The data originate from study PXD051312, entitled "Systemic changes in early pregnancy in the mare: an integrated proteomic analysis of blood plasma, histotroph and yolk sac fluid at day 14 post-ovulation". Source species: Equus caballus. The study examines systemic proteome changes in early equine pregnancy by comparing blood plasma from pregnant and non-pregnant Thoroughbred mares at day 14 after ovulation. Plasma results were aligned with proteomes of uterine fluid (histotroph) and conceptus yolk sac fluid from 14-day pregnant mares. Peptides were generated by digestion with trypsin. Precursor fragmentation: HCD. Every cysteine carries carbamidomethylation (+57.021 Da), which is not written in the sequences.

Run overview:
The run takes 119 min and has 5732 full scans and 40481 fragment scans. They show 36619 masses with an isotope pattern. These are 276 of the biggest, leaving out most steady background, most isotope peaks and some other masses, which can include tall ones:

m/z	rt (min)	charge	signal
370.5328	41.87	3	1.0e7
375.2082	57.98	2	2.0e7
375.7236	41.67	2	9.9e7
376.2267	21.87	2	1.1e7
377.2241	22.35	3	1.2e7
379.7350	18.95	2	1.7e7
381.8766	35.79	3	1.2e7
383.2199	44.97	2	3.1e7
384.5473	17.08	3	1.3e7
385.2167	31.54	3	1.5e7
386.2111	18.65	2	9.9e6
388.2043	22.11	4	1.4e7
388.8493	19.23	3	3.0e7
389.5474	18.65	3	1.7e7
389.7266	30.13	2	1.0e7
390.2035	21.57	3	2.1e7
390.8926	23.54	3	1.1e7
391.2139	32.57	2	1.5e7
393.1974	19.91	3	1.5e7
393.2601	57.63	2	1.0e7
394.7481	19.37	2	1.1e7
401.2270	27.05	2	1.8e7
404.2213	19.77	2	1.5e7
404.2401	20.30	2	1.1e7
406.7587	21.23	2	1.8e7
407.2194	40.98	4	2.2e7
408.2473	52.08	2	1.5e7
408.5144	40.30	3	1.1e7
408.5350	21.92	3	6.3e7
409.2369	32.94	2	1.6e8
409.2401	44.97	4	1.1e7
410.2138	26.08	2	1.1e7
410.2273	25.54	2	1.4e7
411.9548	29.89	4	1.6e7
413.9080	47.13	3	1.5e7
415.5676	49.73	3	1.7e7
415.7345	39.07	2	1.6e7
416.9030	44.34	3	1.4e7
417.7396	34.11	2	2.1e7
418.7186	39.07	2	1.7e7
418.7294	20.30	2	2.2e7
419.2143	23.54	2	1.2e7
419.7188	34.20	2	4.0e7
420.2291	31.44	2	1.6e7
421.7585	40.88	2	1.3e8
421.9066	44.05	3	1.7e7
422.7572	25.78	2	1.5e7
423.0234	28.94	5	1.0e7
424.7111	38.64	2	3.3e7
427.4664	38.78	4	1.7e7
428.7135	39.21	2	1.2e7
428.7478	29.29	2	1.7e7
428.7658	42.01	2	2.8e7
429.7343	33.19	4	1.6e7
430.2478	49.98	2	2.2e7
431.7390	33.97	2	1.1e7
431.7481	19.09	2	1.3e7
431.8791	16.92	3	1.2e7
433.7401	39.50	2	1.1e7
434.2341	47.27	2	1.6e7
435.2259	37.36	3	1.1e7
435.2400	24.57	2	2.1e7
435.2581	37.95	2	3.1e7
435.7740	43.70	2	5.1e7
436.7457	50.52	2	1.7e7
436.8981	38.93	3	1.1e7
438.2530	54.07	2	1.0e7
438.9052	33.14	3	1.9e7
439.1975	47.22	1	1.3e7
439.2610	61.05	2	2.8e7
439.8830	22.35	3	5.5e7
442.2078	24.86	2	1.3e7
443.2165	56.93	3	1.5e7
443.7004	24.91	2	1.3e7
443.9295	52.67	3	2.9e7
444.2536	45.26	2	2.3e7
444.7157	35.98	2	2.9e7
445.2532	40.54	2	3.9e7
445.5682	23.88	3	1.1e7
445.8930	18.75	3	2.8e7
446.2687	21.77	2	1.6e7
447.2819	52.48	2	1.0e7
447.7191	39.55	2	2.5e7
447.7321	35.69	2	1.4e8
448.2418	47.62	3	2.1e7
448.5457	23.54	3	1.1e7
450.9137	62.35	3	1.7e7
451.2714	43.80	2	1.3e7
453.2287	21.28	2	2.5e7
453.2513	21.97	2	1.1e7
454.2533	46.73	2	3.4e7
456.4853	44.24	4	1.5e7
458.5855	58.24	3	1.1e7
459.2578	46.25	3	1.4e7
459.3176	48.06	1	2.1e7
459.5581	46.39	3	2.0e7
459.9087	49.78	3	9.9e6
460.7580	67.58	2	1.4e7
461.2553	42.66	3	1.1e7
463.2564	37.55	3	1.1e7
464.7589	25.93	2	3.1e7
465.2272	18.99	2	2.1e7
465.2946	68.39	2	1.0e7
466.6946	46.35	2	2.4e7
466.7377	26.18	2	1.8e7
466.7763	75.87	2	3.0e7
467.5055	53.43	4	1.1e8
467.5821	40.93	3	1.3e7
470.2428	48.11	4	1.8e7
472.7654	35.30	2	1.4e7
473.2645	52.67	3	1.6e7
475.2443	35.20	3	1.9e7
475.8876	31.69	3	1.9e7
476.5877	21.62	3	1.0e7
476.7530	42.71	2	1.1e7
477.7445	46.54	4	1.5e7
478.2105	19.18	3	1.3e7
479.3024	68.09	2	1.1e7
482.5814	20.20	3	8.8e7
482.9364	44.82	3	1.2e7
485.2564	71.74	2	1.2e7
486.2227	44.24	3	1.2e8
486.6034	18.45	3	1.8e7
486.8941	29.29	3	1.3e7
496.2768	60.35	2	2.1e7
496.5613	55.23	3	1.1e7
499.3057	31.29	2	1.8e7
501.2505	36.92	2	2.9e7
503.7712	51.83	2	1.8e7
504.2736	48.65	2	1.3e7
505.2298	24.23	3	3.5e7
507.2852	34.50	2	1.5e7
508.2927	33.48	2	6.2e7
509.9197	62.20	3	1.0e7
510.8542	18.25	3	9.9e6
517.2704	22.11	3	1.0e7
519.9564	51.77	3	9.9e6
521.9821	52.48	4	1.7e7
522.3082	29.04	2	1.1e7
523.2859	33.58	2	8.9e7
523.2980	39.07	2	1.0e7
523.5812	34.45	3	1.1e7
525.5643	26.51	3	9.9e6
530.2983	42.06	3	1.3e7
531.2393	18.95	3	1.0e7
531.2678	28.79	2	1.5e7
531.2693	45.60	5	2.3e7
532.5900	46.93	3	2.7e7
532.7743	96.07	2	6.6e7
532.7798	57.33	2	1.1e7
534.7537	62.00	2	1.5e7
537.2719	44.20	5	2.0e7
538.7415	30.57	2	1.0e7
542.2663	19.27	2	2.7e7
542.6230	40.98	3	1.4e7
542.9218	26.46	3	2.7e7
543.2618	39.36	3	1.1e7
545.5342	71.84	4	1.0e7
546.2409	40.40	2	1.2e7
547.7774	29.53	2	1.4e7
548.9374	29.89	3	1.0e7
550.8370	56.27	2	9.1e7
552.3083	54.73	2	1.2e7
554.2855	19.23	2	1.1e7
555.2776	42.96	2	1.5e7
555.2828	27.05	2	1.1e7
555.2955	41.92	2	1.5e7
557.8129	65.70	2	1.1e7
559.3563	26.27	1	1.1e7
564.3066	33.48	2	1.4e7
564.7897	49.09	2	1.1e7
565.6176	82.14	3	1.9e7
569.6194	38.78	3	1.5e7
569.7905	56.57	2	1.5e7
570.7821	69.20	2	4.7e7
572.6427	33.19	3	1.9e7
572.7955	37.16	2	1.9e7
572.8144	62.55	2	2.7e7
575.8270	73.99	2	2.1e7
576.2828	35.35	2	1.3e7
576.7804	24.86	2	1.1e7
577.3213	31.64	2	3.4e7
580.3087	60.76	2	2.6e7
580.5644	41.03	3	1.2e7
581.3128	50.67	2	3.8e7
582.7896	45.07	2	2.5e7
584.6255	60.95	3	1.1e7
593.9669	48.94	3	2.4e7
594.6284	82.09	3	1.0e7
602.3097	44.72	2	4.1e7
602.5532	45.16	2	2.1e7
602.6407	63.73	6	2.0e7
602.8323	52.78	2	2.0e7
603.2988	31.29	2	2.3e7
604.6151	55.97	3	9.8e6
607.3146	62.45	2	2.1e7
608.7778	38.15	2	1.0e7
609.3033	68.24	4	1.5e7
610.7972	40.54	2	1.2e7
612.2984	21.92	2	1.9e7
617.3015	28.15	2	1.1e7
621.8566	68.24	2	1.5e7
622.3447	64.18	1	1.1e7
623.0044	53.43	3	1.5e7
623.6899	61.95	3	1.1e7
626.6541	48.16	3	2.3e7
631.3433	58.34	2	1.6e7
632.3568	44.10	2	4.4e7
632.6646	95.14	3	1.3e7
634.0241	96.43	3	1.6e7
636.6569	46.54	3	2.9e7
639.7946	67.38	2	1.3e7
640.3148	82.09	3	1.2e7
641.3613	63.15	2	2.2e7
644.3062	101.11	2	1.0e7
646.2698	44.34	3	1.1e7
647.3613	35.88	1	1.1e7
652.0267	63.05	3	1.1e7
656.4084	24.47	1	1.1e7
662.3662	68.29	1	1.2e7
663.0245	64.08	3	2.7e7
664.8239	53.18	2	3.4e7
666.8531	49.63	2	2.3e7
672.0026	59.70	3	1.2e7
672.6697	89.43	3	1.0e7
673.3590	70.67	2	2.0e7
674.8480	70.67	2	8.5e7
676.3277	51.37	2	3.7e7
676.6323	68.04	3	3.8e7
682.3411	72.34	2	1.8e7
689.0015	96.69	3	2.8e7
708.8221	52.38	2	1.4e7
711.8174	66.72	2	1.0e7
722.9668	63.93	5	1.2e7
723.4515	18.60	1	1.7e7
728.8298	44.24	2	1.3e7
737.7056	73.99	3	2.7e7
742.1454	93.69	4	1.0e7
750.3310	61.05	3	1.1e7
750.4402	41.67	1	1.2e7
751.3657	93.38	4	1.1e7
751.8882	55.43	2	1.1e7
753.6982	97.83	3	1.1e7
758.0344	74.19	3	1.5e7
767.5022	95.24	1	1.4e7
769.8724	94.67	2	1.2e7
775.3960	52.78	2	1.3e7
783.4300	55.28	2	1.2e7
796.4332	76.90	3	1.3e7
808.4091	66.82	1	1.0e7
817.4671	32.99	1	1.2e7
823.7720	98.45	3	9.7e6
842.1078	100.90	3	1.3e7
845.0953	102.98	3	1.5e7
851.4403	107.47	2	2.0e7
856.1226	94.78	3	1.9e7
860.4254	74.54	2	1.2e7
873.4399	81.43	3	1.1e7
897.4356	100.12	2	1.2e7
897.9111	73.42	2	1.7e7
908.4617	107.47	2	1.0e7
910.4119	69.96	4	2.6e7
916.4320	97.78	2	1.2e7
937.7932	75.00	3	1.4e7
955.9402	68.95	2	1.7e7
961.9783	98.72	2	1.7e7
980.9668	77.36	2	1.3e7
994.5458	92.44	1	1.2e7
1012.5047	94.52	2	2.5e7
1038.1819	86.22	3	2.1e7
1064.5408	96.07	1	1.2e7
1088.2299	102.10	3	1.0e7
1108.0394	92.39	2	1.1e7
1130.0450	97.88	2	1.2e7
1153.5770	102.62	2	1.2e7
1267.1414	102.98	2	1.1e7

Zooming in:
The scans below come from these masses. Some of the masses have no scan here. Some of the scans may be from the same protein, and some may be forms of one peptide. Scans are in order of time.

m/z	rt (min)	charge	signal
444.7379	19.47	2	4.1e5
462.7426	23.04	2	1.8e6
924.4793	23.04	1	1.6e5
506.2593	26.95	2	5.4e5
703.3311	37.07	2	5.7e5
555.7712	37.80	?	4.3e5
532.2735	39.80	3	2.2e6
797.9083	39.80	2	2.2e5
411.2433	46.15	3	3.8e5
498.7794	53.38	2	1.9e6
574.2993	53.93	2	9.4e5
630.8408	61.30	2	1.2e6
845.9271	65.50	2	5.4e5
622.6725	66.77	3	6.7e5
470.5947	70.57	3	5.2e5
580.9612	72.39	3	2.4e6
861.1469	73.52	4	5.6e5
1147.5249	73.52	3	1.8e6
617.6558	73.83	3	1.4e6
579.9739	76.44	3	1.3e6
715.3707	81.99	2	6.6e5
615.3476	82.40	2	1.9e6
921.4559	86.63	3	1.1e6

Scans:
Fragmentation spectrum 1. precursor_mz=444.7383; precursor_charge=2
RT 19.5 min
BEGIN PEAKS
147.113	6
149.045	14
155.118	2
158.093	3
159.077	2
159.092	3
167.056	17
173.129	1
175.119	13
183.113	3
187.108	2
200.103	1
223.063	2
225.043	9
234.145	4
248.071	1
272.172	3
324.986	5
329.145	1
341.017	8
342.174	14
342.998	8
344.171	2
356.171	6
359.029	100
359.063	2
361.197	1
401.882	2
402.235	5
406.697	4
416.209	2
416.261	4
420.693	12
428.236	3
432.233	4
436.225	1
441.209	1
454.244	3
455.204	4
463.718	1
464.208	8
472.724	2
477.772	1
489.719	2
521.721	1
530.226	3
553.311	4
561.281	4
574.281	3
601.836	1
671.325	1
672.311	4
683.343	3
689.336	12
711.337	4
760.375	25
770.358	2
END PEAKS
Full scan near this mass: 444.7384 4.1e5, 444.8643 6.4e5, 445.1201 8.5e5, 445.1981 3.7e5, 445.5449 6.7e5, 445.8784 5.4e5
Annotation:
158.09  y1-NH3
159.09  imm(W)
175.12  y1
183.11  b2-NH3
329.15  int. AQE
344.17  y2-NH3
361.20  y2
432.23  y3
436.23  precursor-NH3++
561.28  y4
671.33  y5-H2O
672.31  y5-NH3
689.34  y5
760.38  y6
Best match: KAQEAWR [0.99]

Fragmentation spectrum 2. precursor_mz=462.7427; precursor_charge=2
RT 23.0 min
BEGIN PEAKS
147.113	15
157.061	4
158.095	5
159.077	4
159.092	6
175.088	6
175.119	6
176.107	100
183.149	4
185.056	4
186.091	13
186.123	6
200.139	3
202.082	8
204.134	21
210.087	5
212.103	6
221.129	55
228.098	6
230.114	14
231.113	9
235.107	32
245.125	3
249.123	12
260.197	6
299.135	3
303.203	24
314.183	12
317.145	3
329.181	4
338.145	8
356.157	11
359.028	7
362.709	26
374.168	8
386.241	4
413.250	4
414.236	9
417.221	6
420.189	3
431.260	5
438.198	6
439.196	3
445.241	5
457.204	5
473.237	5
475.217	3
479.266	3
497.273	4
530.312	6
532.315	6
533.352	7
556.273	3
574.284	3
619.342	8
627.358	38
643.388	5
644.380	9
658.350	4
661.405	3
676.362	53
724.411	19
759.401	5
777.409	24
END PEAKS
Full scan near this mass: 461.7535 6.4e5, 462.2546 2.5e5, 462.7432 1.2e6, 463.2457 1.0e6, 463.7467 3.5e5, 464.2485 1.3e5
Annotation:
147.11  y1
186.12  y2-H2O
204.13  y2
221.13  a2
231.11  b2-H2O
249.12  b2
299.14  int. STQ-H2O
303.20  y3
317.15  int. STQ
329.18  int. TQV
374.17  int. GSTQ
413.25  y4-H2O
414.24  y4-NH3
431.26  y4
619.34  y6
658.35  y7-H2O
676.36  y7
759.40  y8-H2O
777.41  y8
Best match: FTGSTQVGK [0.99]

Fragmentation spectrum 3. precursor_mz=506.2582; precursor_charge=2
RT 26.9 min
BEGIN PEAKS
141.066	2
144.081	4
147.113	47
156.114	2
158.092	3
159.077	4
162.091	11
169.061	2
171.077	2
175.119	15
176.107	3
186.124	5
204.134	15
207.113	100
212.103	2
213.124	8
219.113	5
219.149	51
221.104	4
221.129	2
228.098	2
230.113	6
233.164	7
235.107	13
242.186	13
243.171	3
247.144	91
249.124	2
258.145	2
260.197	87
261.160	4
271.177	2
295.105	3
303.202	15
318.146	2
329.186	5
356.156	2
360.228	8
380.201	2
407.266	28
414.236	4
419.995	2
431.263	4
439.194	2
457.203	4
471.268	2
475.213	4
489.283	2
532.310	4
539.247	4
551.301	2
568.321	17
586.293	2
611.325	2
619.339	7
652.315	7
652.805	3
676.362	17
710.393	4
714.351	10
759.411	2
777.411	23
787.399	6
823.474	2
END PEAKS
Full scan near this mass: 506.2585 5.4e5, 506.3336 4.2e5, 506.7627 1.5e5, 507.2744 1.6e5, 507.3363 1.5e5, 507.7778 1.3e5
Against scan 2, this peptide measures about 87.03 Da heavier. Shared peaks include that scan's y1, y2, y3, y4, y6, y7 and y8.
Annotation:
147.11  y1
186.12  y2-H2O
204.13  y2
207.11  a2
235.11  b2
258.15  y5-NH3++
303.20  y3
318.15  b3-H2O
380.20  y8-H2O++
414.24  y4-NH3
431.26  y4
532.31  y5
619.34  y6
676.36  y7
777.41  y8
Best match: SFTGSTQVGK [0.99]

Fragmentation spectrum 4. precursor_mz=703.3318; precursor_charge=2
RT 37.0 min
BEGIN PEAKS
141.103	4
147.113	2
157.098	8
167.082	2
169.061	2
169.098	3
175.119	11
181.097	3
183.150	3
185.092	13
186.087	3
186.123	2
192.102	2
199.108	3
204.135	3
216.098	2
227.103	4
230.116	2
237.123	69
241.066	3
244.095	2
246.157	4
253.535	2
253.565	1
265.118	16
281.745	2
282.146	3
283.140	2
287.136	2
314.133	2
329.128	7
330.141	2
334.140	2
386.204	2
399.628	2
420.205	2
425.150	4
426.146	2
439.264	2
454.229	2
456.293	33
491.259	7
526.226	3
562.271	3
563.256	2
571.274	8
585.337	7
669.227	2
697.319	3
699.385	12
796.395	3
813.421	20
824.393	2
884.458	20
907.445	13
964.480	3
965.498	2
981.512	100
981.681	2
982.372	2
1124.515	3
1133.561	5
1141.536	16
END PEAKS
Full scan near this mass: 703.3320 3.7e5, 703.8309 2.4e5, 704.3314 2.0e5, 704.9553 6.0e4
Annotation:
141.10  int. PA-CO
169.10  int. PA
175.12  y1
186.09  int. AN
199.11  int. EP-CO
216.10  int. NE-CO
227.10  int. EP
237.12  a2
244.10  int. NE
246.16  y2
265.12  b2
283.14  int. PAN
329.13  int. CPA
425.15  b3
439.26  y4-NH3
454.23  int. NEPI
456.29  y4
491.26  y9++
526.23  int. PANNE
562.27  y10-H2O++
571.27  y10++
585.34  y5
699.39  y6
796.40  y7-NH3
813.42  y7
884.46  y8
964.48  y9-NH3
981.51  y9
1124.52  y10-NH3
1141.54  y10
Best match: TYCPANNEPIAR [0.99]

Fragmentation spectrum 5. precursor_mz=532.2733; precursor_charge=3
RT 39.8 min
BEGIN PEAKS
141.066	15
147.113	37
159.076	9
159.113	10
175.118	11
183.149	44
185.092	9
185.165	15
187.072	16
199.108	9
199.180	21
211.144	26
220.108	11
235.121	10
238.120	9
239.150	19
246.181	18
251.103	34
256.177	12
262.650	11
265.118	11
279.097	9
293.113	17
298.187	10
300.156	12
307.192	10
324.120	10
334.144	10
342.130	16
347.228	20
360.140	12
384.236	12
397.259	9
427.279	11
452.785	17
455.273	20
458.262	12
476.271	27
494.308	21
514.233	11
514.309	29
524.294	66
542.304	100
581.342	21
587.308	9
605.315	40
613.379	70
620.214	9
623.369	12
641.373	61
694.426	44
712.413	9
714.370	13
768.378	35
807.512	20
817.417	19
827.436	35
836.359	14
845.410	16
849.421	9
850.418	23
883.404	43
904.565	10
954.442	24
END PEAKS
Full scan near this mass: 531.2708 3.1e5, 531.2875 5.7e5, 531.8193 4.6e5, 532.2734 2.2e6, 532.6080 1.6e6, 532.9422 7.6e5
Annotation:
147.11  y1
187.07  int. AD
239.15  b2-NH3
246.18  y2
251.10  int. DY-CO
256.18  b2
262.65  b5-H2O++
265.12  int. YE-CO
279.10  int. DY
293.11  int. YE
342.13  int. EET-H2O
347.23  y3
360.14  int. EET
384.24  b3
427.28  a4
455.27  b4
458.26  y4-H2O
476.27  y4
514.31  a5
524.29  b5-H2O
542.30  b5
587.31  y5-H2O
605.32  y5
613.38  a6
623.37  b6-H2O
641.37  b6
712.41  b7
768.38  y6
827.44  b8
883.40  y7
954.44  y8
Best match: VRQASVADYEETVK [0.99]
Probably co-isolated: GTPLISPHIK, 2+, precursor 531.82. Ions: b2 159.08, y3 397.26, y4 494.31, y5 581.34, y6 694.43, y7 807.51, y8 904.57

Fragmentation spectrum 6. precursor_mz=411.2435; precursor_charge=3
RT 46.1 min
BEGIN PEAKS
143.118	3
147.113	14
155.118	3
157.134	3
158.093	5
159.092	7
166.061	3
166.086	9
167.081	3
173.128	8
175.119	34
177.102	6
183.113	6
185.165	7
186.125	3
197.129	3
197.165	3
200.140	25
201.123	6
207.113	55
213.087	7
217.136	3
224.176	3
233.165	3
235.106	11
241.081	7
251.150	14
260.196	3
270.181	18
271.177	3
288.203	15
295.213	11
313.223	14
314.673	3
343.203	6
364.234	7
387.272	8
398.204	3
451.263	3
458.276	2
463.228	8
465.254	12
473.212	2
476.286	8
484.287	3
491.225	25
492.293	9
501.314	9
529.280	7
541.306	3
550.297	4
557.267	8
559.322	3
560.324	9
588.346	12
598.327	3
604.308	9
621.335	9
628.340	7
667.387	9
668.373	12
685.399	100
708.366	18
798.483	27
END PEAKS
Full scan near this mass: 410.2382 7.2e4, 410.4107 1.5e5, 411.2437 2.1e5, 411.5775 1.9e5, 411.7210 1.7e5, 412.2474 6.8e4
Annotation:
158.09  y1-NH3
175.12  y1
200.14  int. AK
207.11  a2
235.11  b2
271.18  y2-NH3
288.20  y2
313.22  int. AKL
343.20  y6++
387.27  y3
398.20  int. PSNV
476.29  int. YAKL
484.29  y4-NH3
501.31  y4
588.35  y5
667.39  y6-H2O
668.37  y6-NH3
685.40  y6
798.48  y7
Best match: AYAKLPSNVLR [0.99]

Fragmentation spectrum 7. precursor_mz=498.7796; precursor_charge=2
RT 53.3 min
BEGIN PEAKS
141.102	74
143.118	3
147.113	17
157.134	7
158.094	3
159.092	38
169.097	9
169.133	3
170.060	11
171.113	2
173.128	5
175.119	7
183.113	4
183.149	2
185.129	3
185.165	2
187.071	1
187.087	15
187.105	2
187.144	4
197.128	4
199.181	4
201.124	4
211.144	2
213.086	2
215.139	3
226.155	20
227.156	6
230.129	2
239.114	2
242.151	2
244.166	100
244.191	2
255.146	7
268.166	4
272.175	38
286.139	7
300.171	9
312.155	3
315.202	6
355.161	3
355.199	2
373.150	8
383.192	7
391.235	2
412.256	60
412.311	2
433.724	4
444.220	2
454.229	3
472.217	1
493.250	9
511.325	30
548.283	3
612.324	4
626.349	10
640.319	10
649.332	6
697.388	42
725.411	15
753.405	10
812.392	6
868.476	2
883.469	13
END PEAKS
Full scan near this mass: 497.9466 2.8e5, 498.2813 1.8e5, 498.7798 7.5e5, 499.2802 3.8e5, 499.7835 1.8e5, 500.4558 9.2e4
Annotation:
141.10  int. PA-CO
147.11  y1
159.09  imm(W)
169.10  int. PA
169.13  int. VP-CO
187.07  int. AD
197.13  int. VP
226.16  y2-H2O
227.16  y2-H2O iso1
244.17  y2
268.17  int. VPA
272.18  a2
286.14  int. ADV
300.17  b2
312.16  int. DVP
315.20  y3
373.15  int. WAD
383.19  int. ADVP
412.26  y4
433.72  y8-NH3++
472.22  int. WADV
511.33  y5
626.35  y6
697.39  y7
883.47  y8
Best match: IWADVPAPK [0.99]

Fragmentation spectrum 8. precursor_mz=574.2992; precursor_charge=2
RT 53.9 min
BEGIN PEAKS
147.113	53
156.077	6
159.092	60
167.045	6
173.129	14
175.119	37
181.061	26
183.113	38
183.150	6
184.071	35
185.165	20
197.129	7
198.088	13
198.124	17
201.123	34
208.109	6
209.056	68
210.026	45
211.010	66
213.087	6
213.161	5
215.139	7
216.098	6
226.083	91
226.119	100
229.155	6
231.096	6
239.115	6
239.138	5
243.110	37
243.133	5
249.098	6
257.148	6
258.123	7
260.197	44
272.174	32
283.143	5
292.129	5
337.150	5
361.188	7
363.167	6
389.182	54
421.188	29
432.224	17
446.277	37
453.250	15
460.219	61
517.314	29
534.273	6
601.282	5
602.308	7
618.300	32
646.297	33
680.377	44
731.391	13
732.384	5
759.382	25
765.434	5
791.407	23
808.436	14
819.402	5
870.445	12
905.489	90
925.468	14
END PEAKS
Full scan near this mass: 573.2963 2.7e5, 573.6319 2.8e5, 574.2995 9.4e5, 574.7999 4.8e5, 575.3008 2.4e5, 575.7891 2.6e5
Annotation:
147.11  y1
159.09  imm(W)
226.08  b2-NH3
243.11  b2
260.20  y2
363.17  int. QYA
389.18  int. PQY
421.19  int. YAW
446.28  y3
453.25  y7++
460.22  int. PQYA
517.31  y4
534.27  int. YAWL
646.30  int. PQYAW
680.38  y5
759.38  int. PQYAWL
791.41  y6-NH3
808.44  y6
905.49  y7
Best match: NQPQYAWLK [0.99]

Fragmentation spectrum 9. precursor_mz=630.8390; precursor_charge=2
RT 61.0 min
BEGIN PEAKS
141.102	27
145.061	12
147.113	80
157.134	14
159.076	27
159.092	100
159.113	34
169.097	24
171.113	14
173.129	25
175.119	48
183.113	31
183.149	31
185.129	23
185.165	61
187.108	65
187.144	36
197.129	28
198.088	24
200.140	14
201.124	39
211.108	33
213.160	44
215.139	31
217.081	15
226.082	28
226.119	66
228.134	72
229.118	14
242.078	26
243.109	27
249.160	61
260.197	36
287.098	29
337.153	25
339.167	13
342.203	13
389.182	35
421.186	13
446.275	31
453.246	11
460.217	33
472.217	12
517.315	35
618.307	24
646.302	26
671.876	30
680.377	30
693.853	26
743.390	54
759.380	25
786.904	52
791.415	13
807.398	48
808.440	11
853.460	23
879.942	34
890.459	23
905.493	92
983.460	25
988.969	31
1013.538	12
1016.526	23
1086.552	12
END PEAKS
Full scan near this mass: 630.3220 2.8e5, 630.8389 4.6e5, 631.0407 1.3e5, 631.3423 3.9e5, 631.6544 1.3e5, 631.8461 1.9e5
Relative to scan 8, the neutral mass is about 113.08 Da heavier. Shared peaks include scan 8's y1, y2, y3, y4, y5, y6 and y7.
Annotation:
147.11  y1
159.09  imm(W)
200.14  a2
211.11  b2-NH3
228.13  b2
260.20  y2
339.17  b3-NH3
389.18  int. PQY
421.19  int. YAW
446.28  y3
453.25  b4
460.22  int. PQYA
517.32  y4
646.30  int. PQYAW
680.38  y5
759.38  int. PQYAWL
791.42  y6-NH3
808.44  y6
905.49  y7
1016.53  y8-NH3
Best match: INQPQYAWLK [0.99]

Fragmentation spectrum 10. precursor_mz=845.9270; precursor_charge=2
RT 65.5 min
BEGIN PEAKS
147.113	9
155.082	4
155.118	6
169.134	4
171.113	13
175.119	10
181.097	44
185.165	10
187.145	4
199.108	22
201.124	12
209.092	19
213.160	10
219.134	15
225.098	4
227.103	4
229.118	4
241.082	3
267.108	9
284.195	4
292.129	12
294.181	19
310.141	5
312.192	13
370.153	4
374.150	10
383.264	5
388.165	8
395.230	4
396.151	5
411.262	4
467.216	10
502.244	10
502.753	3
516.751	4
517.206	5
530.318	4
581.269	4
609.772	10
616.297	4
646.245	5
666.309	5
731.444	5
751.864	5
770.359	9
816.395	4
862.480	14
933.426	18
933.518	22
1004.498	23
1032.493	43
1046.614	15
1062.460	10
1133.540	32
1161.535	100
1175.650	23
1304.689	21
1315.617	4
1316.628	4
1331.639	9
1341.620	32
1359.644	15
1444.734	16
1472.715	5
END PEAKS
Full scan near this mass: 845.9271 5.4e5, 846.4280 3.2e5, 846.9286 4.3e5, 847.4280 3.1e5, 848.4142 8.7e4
Annotation:
201.12  y2-H2O
219.13  y2
294.18  int. PTI-H2O
312.19  int. PTI
411.26  int. PTIV
467.22  b8++
502.24  b4
516.75  b9++
530.32  y5
581.27  b10++
770.36  b7
933.43  b8
1004.50  a9
1032.49  b9
1133.54  a10
1161.54  b10
1331.64  a12
1341.62  b12-H2O
1359.64  b12
1472.72  b13
Best match: VMDRPGNYVEPTIVT [0.99]

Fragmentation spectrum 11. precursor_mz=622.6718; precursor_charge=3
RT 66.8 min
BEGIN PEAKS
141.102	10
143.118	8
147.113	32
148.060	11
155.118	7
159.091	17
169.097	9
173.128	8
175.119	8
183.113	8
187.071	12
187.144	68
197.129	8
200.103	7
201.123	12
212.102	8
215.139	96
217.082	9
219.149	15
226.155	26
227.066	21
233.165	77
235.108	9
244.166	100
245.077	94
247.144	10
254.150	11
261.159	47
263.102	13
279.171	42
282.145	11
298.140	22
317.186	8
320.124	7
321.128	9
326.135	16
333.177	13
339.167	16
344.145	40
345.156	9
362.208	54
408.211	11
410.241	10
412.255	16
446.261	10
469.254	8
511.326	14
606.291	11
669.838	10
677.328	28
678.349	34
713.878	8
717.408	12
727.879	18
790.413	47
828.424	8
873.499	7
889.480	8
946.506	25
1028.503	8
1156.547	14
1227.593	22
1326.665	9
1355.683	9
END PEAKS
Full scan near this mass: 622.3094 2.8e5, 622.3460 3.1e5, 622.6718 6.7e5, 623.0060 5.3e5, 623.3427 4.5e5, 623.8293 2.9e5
Compared with scan 7, the neutral mass is about 869.45 Da heavier. Shared peaks include that scan's y1, y2, y4 and y5.
Annotation:
147.11  y1
159.09  imm(W)
183.11  b2-NH3
226.16  y2-H2O
244.17  y2
412.26  y4
511.33  y5
669.84  b11-NH3++
678.35  b11++
727.88  b12++
1355.68  b11
Best match: KAQEAWRIWADVPAPK [0.90]

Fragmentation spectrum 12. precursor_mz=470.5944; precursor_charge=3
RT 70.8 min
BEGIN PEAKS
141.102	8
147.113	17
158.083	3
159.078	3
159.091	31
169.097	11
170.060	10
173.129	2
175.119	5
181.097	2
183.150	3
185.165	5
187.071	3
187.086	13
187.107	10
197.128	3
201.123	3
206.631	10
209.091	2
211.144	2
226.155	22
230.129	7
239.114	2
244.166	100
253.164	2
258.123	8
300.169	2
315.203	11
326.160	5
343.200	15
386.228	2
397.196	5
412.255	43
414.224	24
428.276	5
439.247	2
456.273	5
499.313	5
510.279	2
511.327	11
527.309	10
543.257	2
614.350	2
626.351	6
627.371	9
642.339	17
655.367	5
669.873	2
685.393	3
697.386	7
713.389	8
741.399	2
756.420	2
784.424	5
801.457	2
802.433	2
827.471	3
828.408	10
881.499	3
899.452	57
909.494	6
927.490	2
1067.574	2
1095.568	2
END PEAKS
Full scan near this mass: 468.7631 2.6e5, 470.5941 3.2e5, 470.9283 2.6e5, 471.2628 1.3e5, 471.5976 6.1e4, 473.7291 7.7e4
Relative to scan 7, the neutral mass is about 413.22 Da heavier. Recurring here: that scan's y1, y2, y3, y4, y5, y6 and y7. Moved by the same mass: that scan's b2 to 713.39 (b5 here).
Annotation:
141.10  int. PA-CO
147.11  y1
159.08  int. AD-CO
159.09  imm(W)
169.10  int. PA
187.07  int. AD
197.13  int. VP
206.63  y4++
226.16  y2-H2O
230.13  a2
244.17  y2
258.12  b2
300.17  int. IW
315.20  y3
386.23  a3
397.20  b3-NH3
412.26  y4
414.22  b3
456.27  int. WRI
499.31  a4
510.28  b4-NH3
511.33  y5
527.31  b4
626.35  y6
669.87  y11++
685.39  a5
697.39  y7
713.39  b5
784.42  b6
899.45  b7
1067.57  a9
1095.57  b9
Best match: AWRIWADVPAPK [0.99]

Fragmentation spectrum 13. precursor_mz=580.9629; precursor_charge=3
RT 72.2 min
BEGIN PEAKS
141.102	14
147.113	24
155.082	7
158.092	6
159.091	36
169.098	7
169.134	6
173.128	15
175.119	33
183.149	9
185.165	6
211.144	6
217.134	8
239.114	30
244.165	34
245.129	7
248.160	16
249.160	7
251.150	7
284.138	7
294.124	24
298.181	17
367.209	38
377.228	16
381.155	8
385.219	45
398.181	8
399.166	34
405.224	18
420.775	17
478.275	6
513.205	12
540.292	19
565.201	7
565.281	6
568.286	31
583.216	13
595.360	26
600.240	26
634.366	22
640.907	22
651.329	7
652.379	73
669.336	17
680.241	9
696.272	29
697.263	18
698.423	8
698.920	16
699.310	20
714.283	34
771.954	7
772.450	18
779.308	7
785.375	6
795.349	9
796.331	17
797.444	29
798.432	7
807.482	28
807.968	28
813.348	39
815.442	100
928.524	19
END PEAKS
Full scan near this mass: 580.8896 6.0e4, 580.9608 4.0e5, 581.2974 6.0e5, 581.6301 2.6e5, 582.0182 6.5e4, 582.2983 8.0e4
Annotation:
147.11  y1
155.08  int. GP
159.09  imm(W)
183.15  int. PL-CO
211.14  int. PL
239.11  int. HT
248.16  y2
251.15  int. LH
284.14  int. PW
298.18  y5++
367.21  y3-H2O
381.16  b3-NH3
385.22  y3
398.18  b3
399.17  int. PWD
405.22  int. GPLH
513.21  b4
583.22  b5-NH3
595.36  y5
600.24  b5
634.37  y6-H2O
652.38  y6
696.27  b6-H2O
697.26  b6-NH3
699.31  int. PWDSNV
714.28  b6
795.35  b7-H2O
796.33  b7-NH3
813.35  b7
815.44  y7
928.52  y8
Best match: NPWDSNVLYGPLHTK [0.95]; else PNWDSNVLYGPLHTK [0.05]
Two adjacent residues could be the other way round.

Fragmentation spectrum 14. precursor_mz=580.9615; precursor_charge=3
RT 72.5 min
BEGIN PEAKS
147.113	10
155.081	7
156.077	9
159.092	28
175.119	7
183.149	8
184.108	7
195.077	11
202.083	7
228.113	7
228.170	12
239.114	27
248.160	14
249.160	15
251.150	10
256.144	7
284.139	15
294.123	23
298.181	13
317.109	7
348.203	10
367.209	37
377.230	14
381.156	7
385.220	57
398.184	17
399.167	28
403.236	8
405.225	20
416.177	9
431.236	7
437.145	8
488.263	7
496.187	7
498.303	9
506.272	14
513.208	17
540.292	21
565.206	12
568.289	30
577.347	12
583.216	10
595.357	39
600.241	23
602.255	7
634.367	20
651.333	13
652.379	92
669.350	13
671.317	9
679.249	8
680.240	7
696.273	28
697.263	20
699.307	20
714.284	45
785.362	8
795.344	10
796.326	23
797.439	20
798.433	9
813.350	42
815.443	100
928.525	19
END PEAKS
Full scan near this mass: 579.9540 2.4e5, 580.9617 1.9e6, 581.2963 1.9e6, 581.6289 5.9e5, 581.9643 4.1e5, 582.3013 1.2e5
Same precursor as scan 13 and at about the same time. Recurring here: that scan's y1, y2, y3, y5, y5++, y6, y7 and y8.
Annotation:
147.11  y1
155.08  int. GP
159.09  imm(W)
184.11  a2
195.08  b2-NH3
202.08  int. SN
239.11  int. HT
248.16  y2
251.15  int. LH
256.14  int. PW-CO
284.14  int. PW
298.18  y5++
317.11  int. DSN
348.20  int. PLH
367.21  y3-H2O
381.16  b3-NH3
385.22  y3
398.18  b3
399.17  int. PWD
405.23  int. GPLH
416.18  int. DSNV
496.19  b4-NH3
498.30  y4
513.21  b4
577.35  y5-H2O
583.22  b5-NH3
595.36  y5
600.24  b5
634.37  y6-H2O
652.38  y6
696.27  b6-H2O
697.26  b6-NH3
699.31  int. PWDSNV
714.28  b6
785.36  a7
795.34  b7-H2O
796.33  b7-NH3
813.35  b7
815.44  y7
928.53  y8
Best match: NPWDSNVLYGPLHTK [0.70]; else PNWDSNVLYGPLHTK [0.25]
Two adjacent residues could be the other way round.

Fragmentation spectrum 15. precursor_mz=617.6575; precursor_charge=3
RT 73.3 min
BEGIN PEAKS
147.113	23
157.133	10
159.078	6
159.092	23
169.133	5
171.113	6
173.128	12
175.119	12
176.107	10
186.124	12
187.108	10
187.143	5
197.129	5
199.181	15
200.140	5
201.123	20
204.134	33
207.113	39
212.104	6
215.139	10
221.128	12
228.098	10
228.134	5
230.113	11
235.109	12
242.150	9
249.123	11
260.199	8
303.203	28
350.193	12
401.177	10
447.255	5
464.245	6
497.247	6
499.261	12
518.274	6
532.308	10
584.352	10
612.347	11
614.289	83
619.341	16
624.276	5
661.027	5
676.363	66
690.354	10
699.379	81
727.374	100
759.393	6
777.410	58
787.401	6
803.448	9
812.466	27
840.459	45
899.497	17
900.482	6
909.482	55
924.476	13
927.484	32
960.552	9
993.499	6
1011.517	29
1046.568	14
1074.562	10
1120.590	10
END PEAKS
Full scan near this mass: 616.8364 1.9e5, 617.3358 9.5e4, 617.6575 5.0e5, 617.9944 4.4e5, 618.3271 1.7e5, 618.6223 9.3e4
Relative to scan 3, this peptide measures about 839.45 Da heavier. The peaks in common include that scan's y1, y2, y3, y5, y6, y7 and y8. Moved by the same mass: scan 3's b2 to 1074.56 (b9 here).
Annotation:
147.11  y1
159.08  int. TG
173.13  int. LS-CO
186.12  y2-H2O
187.11  y2-NH3
200.14  int. NL-CO
201.12  int. LS
204.13  y2
207.11  int. SF-CO
212.10  int. TQ-H2O
221.13  int. FT-CO
228.13  int. NL
230.11  int. TQ
235.11  int. SF
249.12  int. FT
303.20  y3
401.18  b3
464.25  b8++
497.25  y10-H2O++
499.26  int. ERVN
532.31  y5
614.29  b5
619.34  y6
676.36  y7
699.38  a6
727.37  b6
759.39  y8-H2O
777.41  y8
812.47  a7
840.46  b7
899.50  a8
909.48  b8-H2O
924.48  y9
927.48  b8
993.50  y10-H2O
1011.52  y10
1046.57  a9
1074.56  b9
Best match: DERVNLLSFTGSTQVGK [0.99]

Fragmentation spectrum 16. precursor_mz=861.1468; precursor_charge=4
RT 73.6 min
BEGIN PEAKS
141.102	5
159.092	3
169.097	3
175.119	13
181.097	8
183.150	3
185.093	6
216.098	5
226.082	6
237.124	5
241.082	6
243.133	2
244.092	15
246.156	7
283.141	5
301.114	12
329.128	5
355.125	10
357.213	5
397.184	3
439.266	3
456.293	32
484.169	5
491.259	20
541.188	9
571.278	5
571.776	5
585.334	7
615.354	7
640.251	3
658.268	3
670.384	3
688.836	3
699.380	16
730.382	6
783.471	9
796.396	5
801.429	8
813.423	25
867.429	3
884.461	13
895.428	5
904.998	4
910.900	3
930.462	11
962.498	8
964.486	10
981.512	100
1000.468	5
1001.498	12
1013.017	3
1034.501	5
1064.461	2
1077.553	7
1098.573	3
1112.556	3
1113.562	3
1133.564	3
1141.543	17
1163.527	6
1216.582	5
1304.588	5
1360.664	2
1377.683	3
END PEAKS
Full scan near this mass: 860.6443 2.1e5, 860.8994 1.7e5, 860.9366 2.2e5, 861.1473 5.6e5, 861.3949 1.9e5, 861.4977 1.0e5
Annotation:
141.10  int. PA-CO
159.09  imm(W)
169.10  int. PA
175.12  y1
216.10  int. EN-CO
226.08  int. EN-H2O
241.08  b2-H2O
244.09  int. EN
246.16  y2
283.14  int. PAN
301.11  int. NEG
329.13  int. CPA
355.13  b3-H2O
397.18  int. PANN
439.27  y4-NH3
456.29  y4
484.17  b4-H2O
491.26  y9++
541.19  b5-H2O
571.28  y10++
571.78  y10++ iso1
585.33  y5
640.25  b6-H2O
658.27  b6
699.38  y6
796.40  y7-NH3
813.42  y7
867.43  y8-NH3
884.46  y8
910.90  b17++
964.49  y9-NH3
981.51  y9
1141.54  y10
Best match: EENEGVYNGSWGGRGEVITTYCPANNEPIAR selected as M+2 [0.90]

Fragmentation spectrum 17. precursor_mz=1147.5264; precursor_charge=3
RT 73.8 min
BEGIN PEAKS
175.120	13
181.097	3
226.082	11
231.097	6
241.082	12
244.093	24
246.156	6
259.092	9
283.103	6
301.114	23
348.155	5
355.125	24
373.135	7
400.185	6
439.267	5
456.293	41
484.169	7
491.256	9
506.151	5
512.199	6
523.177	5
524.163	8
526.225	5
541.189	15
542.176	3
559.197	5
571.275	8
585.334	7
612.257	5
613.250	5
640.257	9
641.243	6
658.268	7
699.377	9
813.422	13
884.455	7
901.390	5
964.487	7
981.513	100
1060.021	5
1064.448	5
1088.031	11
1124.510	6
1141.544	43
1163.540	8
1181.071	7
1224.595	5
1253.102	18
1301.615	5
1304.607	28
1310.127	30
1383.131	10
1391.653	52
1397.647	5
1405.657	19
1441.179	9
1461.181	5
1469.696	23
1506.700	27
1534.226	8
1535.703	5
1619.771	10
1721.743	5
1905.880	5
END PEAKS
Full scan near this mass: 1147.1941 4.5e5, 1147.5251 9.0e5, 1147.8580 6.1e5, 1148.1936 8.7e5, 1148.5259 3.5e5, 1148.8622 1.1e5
Annotation:
175.12  y1
226.08  int. EN-H2O
231.10  a2
241.08  b2-H2O
244.09  int. EN
246.16  y2
259.09  b2
283.10  int. NEG-H2O
301.11  int. NEG
355.13  b3-H2O
373.14  b3
400.19  int. NEGV
439.27  y4-NH3
456.29  y4
484.17  b4-H2O
491.26  y9++
526.23  int. PANNE
541.19  b5-H2O
542.18  b5-NH3
559.20  b5
571.28  y10++
585.33  y5
640.26  b6-H2O
641.24  b6-NH3
658.27  b6
699.38  y6
813.42  y7
884.46  y8
964.49  y9-NH3
981.51  y9
1088.03  y20++
1124.51  y10-NH3
1141.54  y10
1181.07  y21++
1224.60  y22++
1253.10  y23++
1301.62  y24-NH3++
1304.61  y11
1310.13  y24++
1383.13  y25-NH3++
1391.65  y25++
1405.66  y12
1441.18  y26++
1461.18  y27-NH3++
1469.70  y27++
1506.70  y13
1534.23  y28++
1619.77  y14
Best match: EENEGVYNGSWGGRGEVITTYCPANNEPIAR selected as M+1 [0.99]

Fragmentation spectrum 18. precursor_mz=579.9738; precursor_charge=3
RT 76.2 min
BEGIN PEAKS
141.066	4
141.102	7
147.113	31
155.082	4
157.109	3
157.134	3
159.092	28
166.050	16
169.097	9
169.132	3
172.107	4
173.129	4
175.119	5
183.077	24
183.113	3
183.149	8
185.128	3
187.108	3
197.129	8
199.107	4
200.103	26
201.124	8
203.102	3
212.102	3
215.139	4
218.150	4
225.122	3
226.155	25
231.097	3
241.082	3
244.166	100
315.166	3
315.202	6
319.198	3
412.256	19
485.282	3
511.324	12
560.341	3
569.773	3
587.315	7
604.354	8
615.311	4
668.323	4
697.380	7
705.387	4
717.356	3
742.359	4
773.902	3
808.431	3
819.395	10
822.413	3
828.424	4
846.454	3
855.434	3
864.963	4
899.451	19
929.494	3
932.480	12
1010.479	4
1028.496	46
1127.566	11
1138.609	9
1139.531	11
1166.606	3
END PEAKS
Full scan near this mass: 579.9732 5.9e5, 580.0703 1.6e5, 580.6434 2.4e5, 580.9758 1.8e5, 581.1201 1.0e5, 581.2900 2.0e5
Compared with scan 11, the neutral mass is about 128.09 Da lighter. The peaks in common include that scan's y1, y2, y4 and y5.
Annotation:
141.10  int. PA-CO
147.11  y1
159.09  imm(W)
169.10  int. PA
169.13  int. VP-CO
172.11  a2
183.08  b2-NH3
197.13  int. VP
200.10  b2
226.16  y2-H2O
244.17  y2
315.20  y3
412.26  y4
511.32  y5
697.38  y7
705.39  y12++
742.36  b6
855.43  b7
Best match: AQEAWRIWADVPAPK [0.99]

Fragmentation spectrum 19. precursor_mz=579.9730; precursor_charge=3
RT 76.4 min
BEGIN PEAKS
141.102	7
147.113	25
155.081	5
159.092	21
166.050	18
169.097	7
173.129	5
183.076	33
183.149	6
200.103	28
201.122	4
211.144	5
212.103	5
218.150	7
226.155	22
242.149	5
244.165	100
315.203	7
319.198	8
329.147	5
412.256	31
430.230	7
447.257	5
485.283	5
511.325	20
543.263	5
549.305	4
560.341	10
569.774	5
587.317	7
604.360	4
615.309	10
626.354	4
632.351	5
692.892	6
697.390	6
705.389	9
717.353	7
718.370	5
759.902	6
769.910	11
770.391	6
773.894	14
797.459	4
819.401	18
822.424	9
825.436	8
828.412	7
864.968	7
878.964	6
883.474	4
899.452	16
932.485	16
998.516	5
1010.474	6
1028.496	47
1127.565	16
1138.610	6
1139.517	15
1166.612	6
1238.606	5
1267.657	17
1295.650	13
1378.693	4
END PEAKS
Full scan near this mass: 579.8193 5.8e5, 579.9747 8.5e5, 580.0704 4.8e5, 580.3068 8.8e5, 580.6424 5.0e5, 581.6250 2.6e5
The same precursor as scan 18 and at about the same time. The peaks in common include scan 18's b2, y1, y2, y3, y4, y5, y7 and y12++.
Annotation:
141.10  int. PA-CO
147.11  y1
159.09  imm(W)
169.10  int. PA
183.08  b2-NH3
200.10  b2
226.16  y2-H2O
244.17  y2
315.20  y3
329.15  b3
412.26  y4
511.33  y5
626.35  y6
697.39  y7
705.39  y12++
769.91  y13++
825.44  y14-NH3++
883.47  y8
Best match: AQEAWRIWADVPAPK [0.99]

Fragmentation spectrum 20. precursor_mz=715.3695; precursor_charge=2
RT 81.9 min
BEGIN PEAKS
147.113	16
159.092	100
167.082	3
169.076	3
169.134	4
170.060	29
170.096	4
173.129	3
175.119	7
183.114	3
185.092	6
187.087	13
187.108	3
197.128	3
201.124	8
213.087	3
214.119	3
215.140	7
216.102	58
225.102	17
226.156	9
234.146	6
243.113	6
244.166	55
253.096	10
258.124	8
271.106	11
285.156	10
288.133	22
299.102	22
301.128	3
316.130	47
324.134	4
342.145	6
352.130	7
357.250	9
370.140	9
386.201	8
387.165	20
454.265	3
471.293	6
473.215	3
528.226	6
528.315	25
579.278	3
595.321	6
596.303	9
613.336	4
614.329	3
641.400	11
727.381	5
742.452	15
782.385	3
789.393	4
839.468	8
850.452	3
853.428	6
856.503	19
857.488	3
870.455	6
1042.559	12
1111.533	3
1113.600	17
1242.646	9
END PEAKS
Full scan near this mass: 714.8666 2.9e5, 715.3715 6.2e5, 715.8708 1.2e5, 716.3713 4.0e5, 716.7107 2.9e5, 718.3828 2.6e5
Annotation:
147.11  y1
159.09  imm(W)
197.13  int. TL-H2O
215.14  int. TL
226.16  y2-H2O
244.17  y2
258.12  int. AW
285.16  int. LGN
288.13  a2
301.13  int. WN
316.13  b2
357.25  y3
386.20  int. NTLG
387.17  b3
454.27  y4-NH3
471.29  y4
473.22  int. AWNT
528.32  y5
641.40  y6
742.45  y7
839.47  y8-NH3
1042.56  y9
1113.60  y10
1242.65  y11
Best match: WEAWNTLGNLPK selected as M+1 [0.99]

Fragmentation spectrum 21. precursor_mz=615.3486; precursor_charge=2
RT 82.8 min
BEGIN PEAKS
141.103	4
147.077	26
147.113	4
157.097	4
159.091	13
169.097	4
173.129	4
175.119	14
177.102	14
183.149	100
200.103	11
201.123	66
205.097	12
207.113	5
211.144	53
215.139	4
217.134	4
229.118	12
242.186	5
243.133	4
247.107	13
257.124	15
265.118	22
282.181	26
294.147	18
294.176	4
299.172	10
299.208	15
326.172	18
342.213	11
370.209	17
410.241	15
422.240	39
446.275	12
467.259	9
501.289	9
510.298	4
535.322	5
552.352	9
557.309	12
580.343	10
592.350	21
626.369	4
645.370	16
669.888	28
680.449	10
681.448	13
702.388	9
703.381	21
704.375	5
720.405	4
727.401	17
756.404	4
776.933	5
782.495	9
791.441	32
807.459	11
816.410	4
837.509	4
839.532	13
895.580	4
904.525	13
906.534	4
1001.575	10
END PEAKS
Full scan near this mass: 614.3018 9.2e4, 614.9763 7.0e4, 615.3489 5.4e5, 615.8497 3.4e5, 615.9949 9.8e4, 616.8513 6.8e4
Annotation:
147.08  y1
201.12  a2
229.12  b2
257.12  int. AQG
282.18  int. PLA
294.15  y2
299.17  int. QGI
299.21  int. GIK
326.17  b3
370.21  int. LAQG
410.24  int. PLAQ
422.24  y3
446.28  int. GIKF
467.26  int. PLAQG
501.29  y9++
510.30  b5
535.32  y4
580.34  int. PLAQGI
592.35  y5
703.38  y6-NH3
720.41  y6
791.44  y7
904.53  y8
1001.58  y9
Best match: DLPLAQGIKFQ [0.99]

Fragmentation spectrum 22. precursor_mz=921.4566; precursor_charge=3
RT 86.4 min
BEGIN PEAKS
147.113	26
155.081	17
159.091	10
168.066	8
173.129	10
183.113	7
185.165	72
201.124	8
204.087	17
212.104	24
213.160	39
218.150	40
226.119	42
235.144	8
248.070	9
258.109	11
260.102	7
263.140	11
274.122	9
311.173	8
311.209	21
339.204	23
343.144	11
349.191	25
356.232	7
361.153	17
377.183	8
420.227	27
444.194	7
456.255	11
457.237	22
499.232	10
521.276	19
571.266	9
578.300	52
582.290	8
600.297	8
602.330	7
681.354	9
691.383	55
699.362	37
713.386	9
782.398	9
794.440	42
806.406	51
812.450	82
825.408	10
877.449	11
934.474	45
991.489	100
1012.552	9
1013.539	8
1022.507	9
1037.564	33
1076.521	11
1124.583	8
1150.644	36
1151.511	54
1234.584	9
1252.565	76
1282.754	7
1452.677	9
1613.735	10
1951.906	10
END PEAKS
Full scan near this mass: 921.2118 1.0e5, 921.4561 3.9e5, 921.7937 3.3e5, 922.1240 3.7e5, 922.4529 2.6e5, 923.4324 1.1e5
Annotation:
147.11  y1
155.08  int. PG
185.17  a2
201.12  y2-NH3
213.16  b2
218.15  y2
226.12  int. PGA
248.07  int. CS
274.12  int. IC
339.20  int. LPGA
343.14  int. ICS-H2O
349.19  y3
356.23  int. NKL
361.15  int. ICS
420.23  y4
457.24  b4
499.23  int. PGAIC
521.28  y5
571.27  b5
578.30  y6
681.35  b6-H2O
691.38  y7
699.36  b6
794.44  b7-H2O
806.41  y8
812.45  b7
877.45  y9
934.47  y10
991.49  y11
1037.56  b10
1150.64  b11
1151.51  y12
1252.57  y13
1452.68  y15
Best match: VLEDNKLPGAICSLTCGGADLGTAMAK [0.99]

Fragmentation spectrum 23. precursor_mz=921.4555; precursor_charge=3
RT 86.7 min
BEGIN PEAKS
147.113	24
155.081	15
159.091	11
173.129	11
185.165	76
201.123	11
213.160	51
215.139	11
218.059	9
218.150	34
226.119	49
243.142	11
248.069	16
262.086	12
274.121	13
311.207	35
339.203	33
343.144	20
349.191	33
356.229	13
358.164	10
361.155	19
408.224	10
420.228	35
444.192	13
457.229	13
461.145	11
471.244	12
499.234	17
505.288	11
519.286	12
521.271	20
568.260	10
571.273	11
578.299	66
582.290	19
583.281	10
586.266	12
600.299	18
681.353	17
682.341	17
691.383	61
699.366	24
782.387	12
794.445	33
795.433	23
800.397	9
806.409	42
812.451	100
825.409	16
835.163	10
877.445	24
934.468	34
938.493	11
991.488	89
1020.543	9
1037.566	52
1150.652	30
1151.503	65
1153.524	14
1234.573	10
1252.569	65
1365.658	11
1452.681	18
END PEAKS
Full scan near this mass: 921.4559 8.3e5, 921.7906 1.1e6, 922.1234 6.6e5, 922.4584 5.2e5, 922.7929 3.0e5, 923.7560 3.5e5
The same precursor as scan 22 and at about the same time. Shared peaks include that scan's y6, y7, y8, y9, y10, y11, y13 and y15.
Annotation:
147.11  y1
155.08  int. PG
185.17  a2
201.12  y2-NH3
213.16  b2
215.14  int. LT
218.06  int. CG
218.15  y2
226.12  int. PGA
248.07  int. CS
262.09  int. TC
274.12  int. IC
339.20  int. LPGA
343.14  int. ICS-H2O
349.19  y3
356.23  int. NKL
358.16  int. LED
361.16  int. ICS
420.23  y4
457.23  b4
499.23  int. PGAIC
519.29  b10++
521.27  y5
571.27  b5
578.30  y6
586.27  int. PGAICS
681.35  b6-H2O
682.34  b6-NH3
691.38  y7
699.37  b6
794.45  b7-H2O
795.43  b7-NH3
806.41  y8
812.45  b7
877.45  y9
934.47  y10
991.49  y11
1020.54  b10-NH3
1037.57  b10
1150.65  b11
1252.57  y13
1365.66  y14
1452.68  y15
Best match: VLEDNKLPGAICSLTCGGADLGTAMAK [0.99]

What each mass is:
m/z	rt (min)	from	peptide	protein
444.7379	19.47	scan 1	KAQEAWR	ALDH7A1
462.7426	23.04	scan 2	FTGSTQVGK	ALDH7A1
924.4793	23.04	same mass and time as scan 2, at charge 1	FTGSTQVGK	ALDH7A1
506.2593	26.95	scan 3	SFTGSTQVGK	ALDH7A1
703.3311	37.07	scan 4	TYCPANNEPIAR	ALDH7A1
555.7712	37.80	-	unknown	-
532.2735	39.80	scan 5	VRQASVADYEETVK	ALDH7A1
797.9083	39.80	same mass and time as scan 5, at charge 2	VRQASVADYEETVK	ALDH7A1
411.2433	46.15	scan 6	AYAKLPSNVLR	ECI2
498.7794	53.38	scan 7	IWADVPAPK	ALDH7A1
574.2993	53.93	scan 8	NQPQYAWLK	ALDH7A1
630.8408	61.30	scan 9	INQPQYAWLK	ALDH7A1
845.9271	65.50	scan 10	VMDRPGNYVEPTIVT	ALDH7A1
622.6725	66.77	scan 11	KAQEAWRIWADVPAPK	ALDH7A1
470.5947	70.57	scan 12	AWRIWADVPAPK	ALDH7A1
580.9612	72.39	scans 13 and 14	NPWDSNVLYGPLHTK	ALDH7A1
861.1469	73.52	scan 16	EENEGVYNGSWGGRGEVITTYCPANNEPIAR selected as M+2	ALDH7A1
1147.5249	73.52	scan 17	EENEGVYNGSWGGRGEVITTYCPANNEPIAR selected as M+1	ALDH7A1
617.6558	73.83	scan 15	DERVNLLSFTGSTQVGK	ALDH7A1
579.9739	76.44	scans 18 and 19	AQEAWRIWADVPAPK	ALDH7A1
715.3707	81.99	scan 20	WEAWNTLGNLPK selected as M+1	ECI2
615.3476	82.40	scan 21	DLPLAQGIKFQ	ALDH7A1
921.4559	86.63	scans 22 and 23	VLEDNKLPGAICSLTCGGADLGTAMAK	ALDH7A1

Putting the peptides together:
- Scans 1, 2, 3, 4, 5, 7, 8, 9, 10, 11, 12, 13, 15, 16, 17, 18, 19, 21, 22 and 23: 17 peptides of Alpha-aminoadipic semialdehyde dehydrogenase (ALDH7A1, A0A9L0R3Y5). These scans cover residues 61-70, 76-136, 264-307, 388-402, 428-442 and 556-566 of its 566 residues. Scan 14 may belong here too.
- Scans 6 and 20: 2 peptides of Enoyl-CoA delta isomerase 2 (ECI2, A0A3Q2GTY0). These scans cover residues 205-216 and 448-458 of its 506 residues.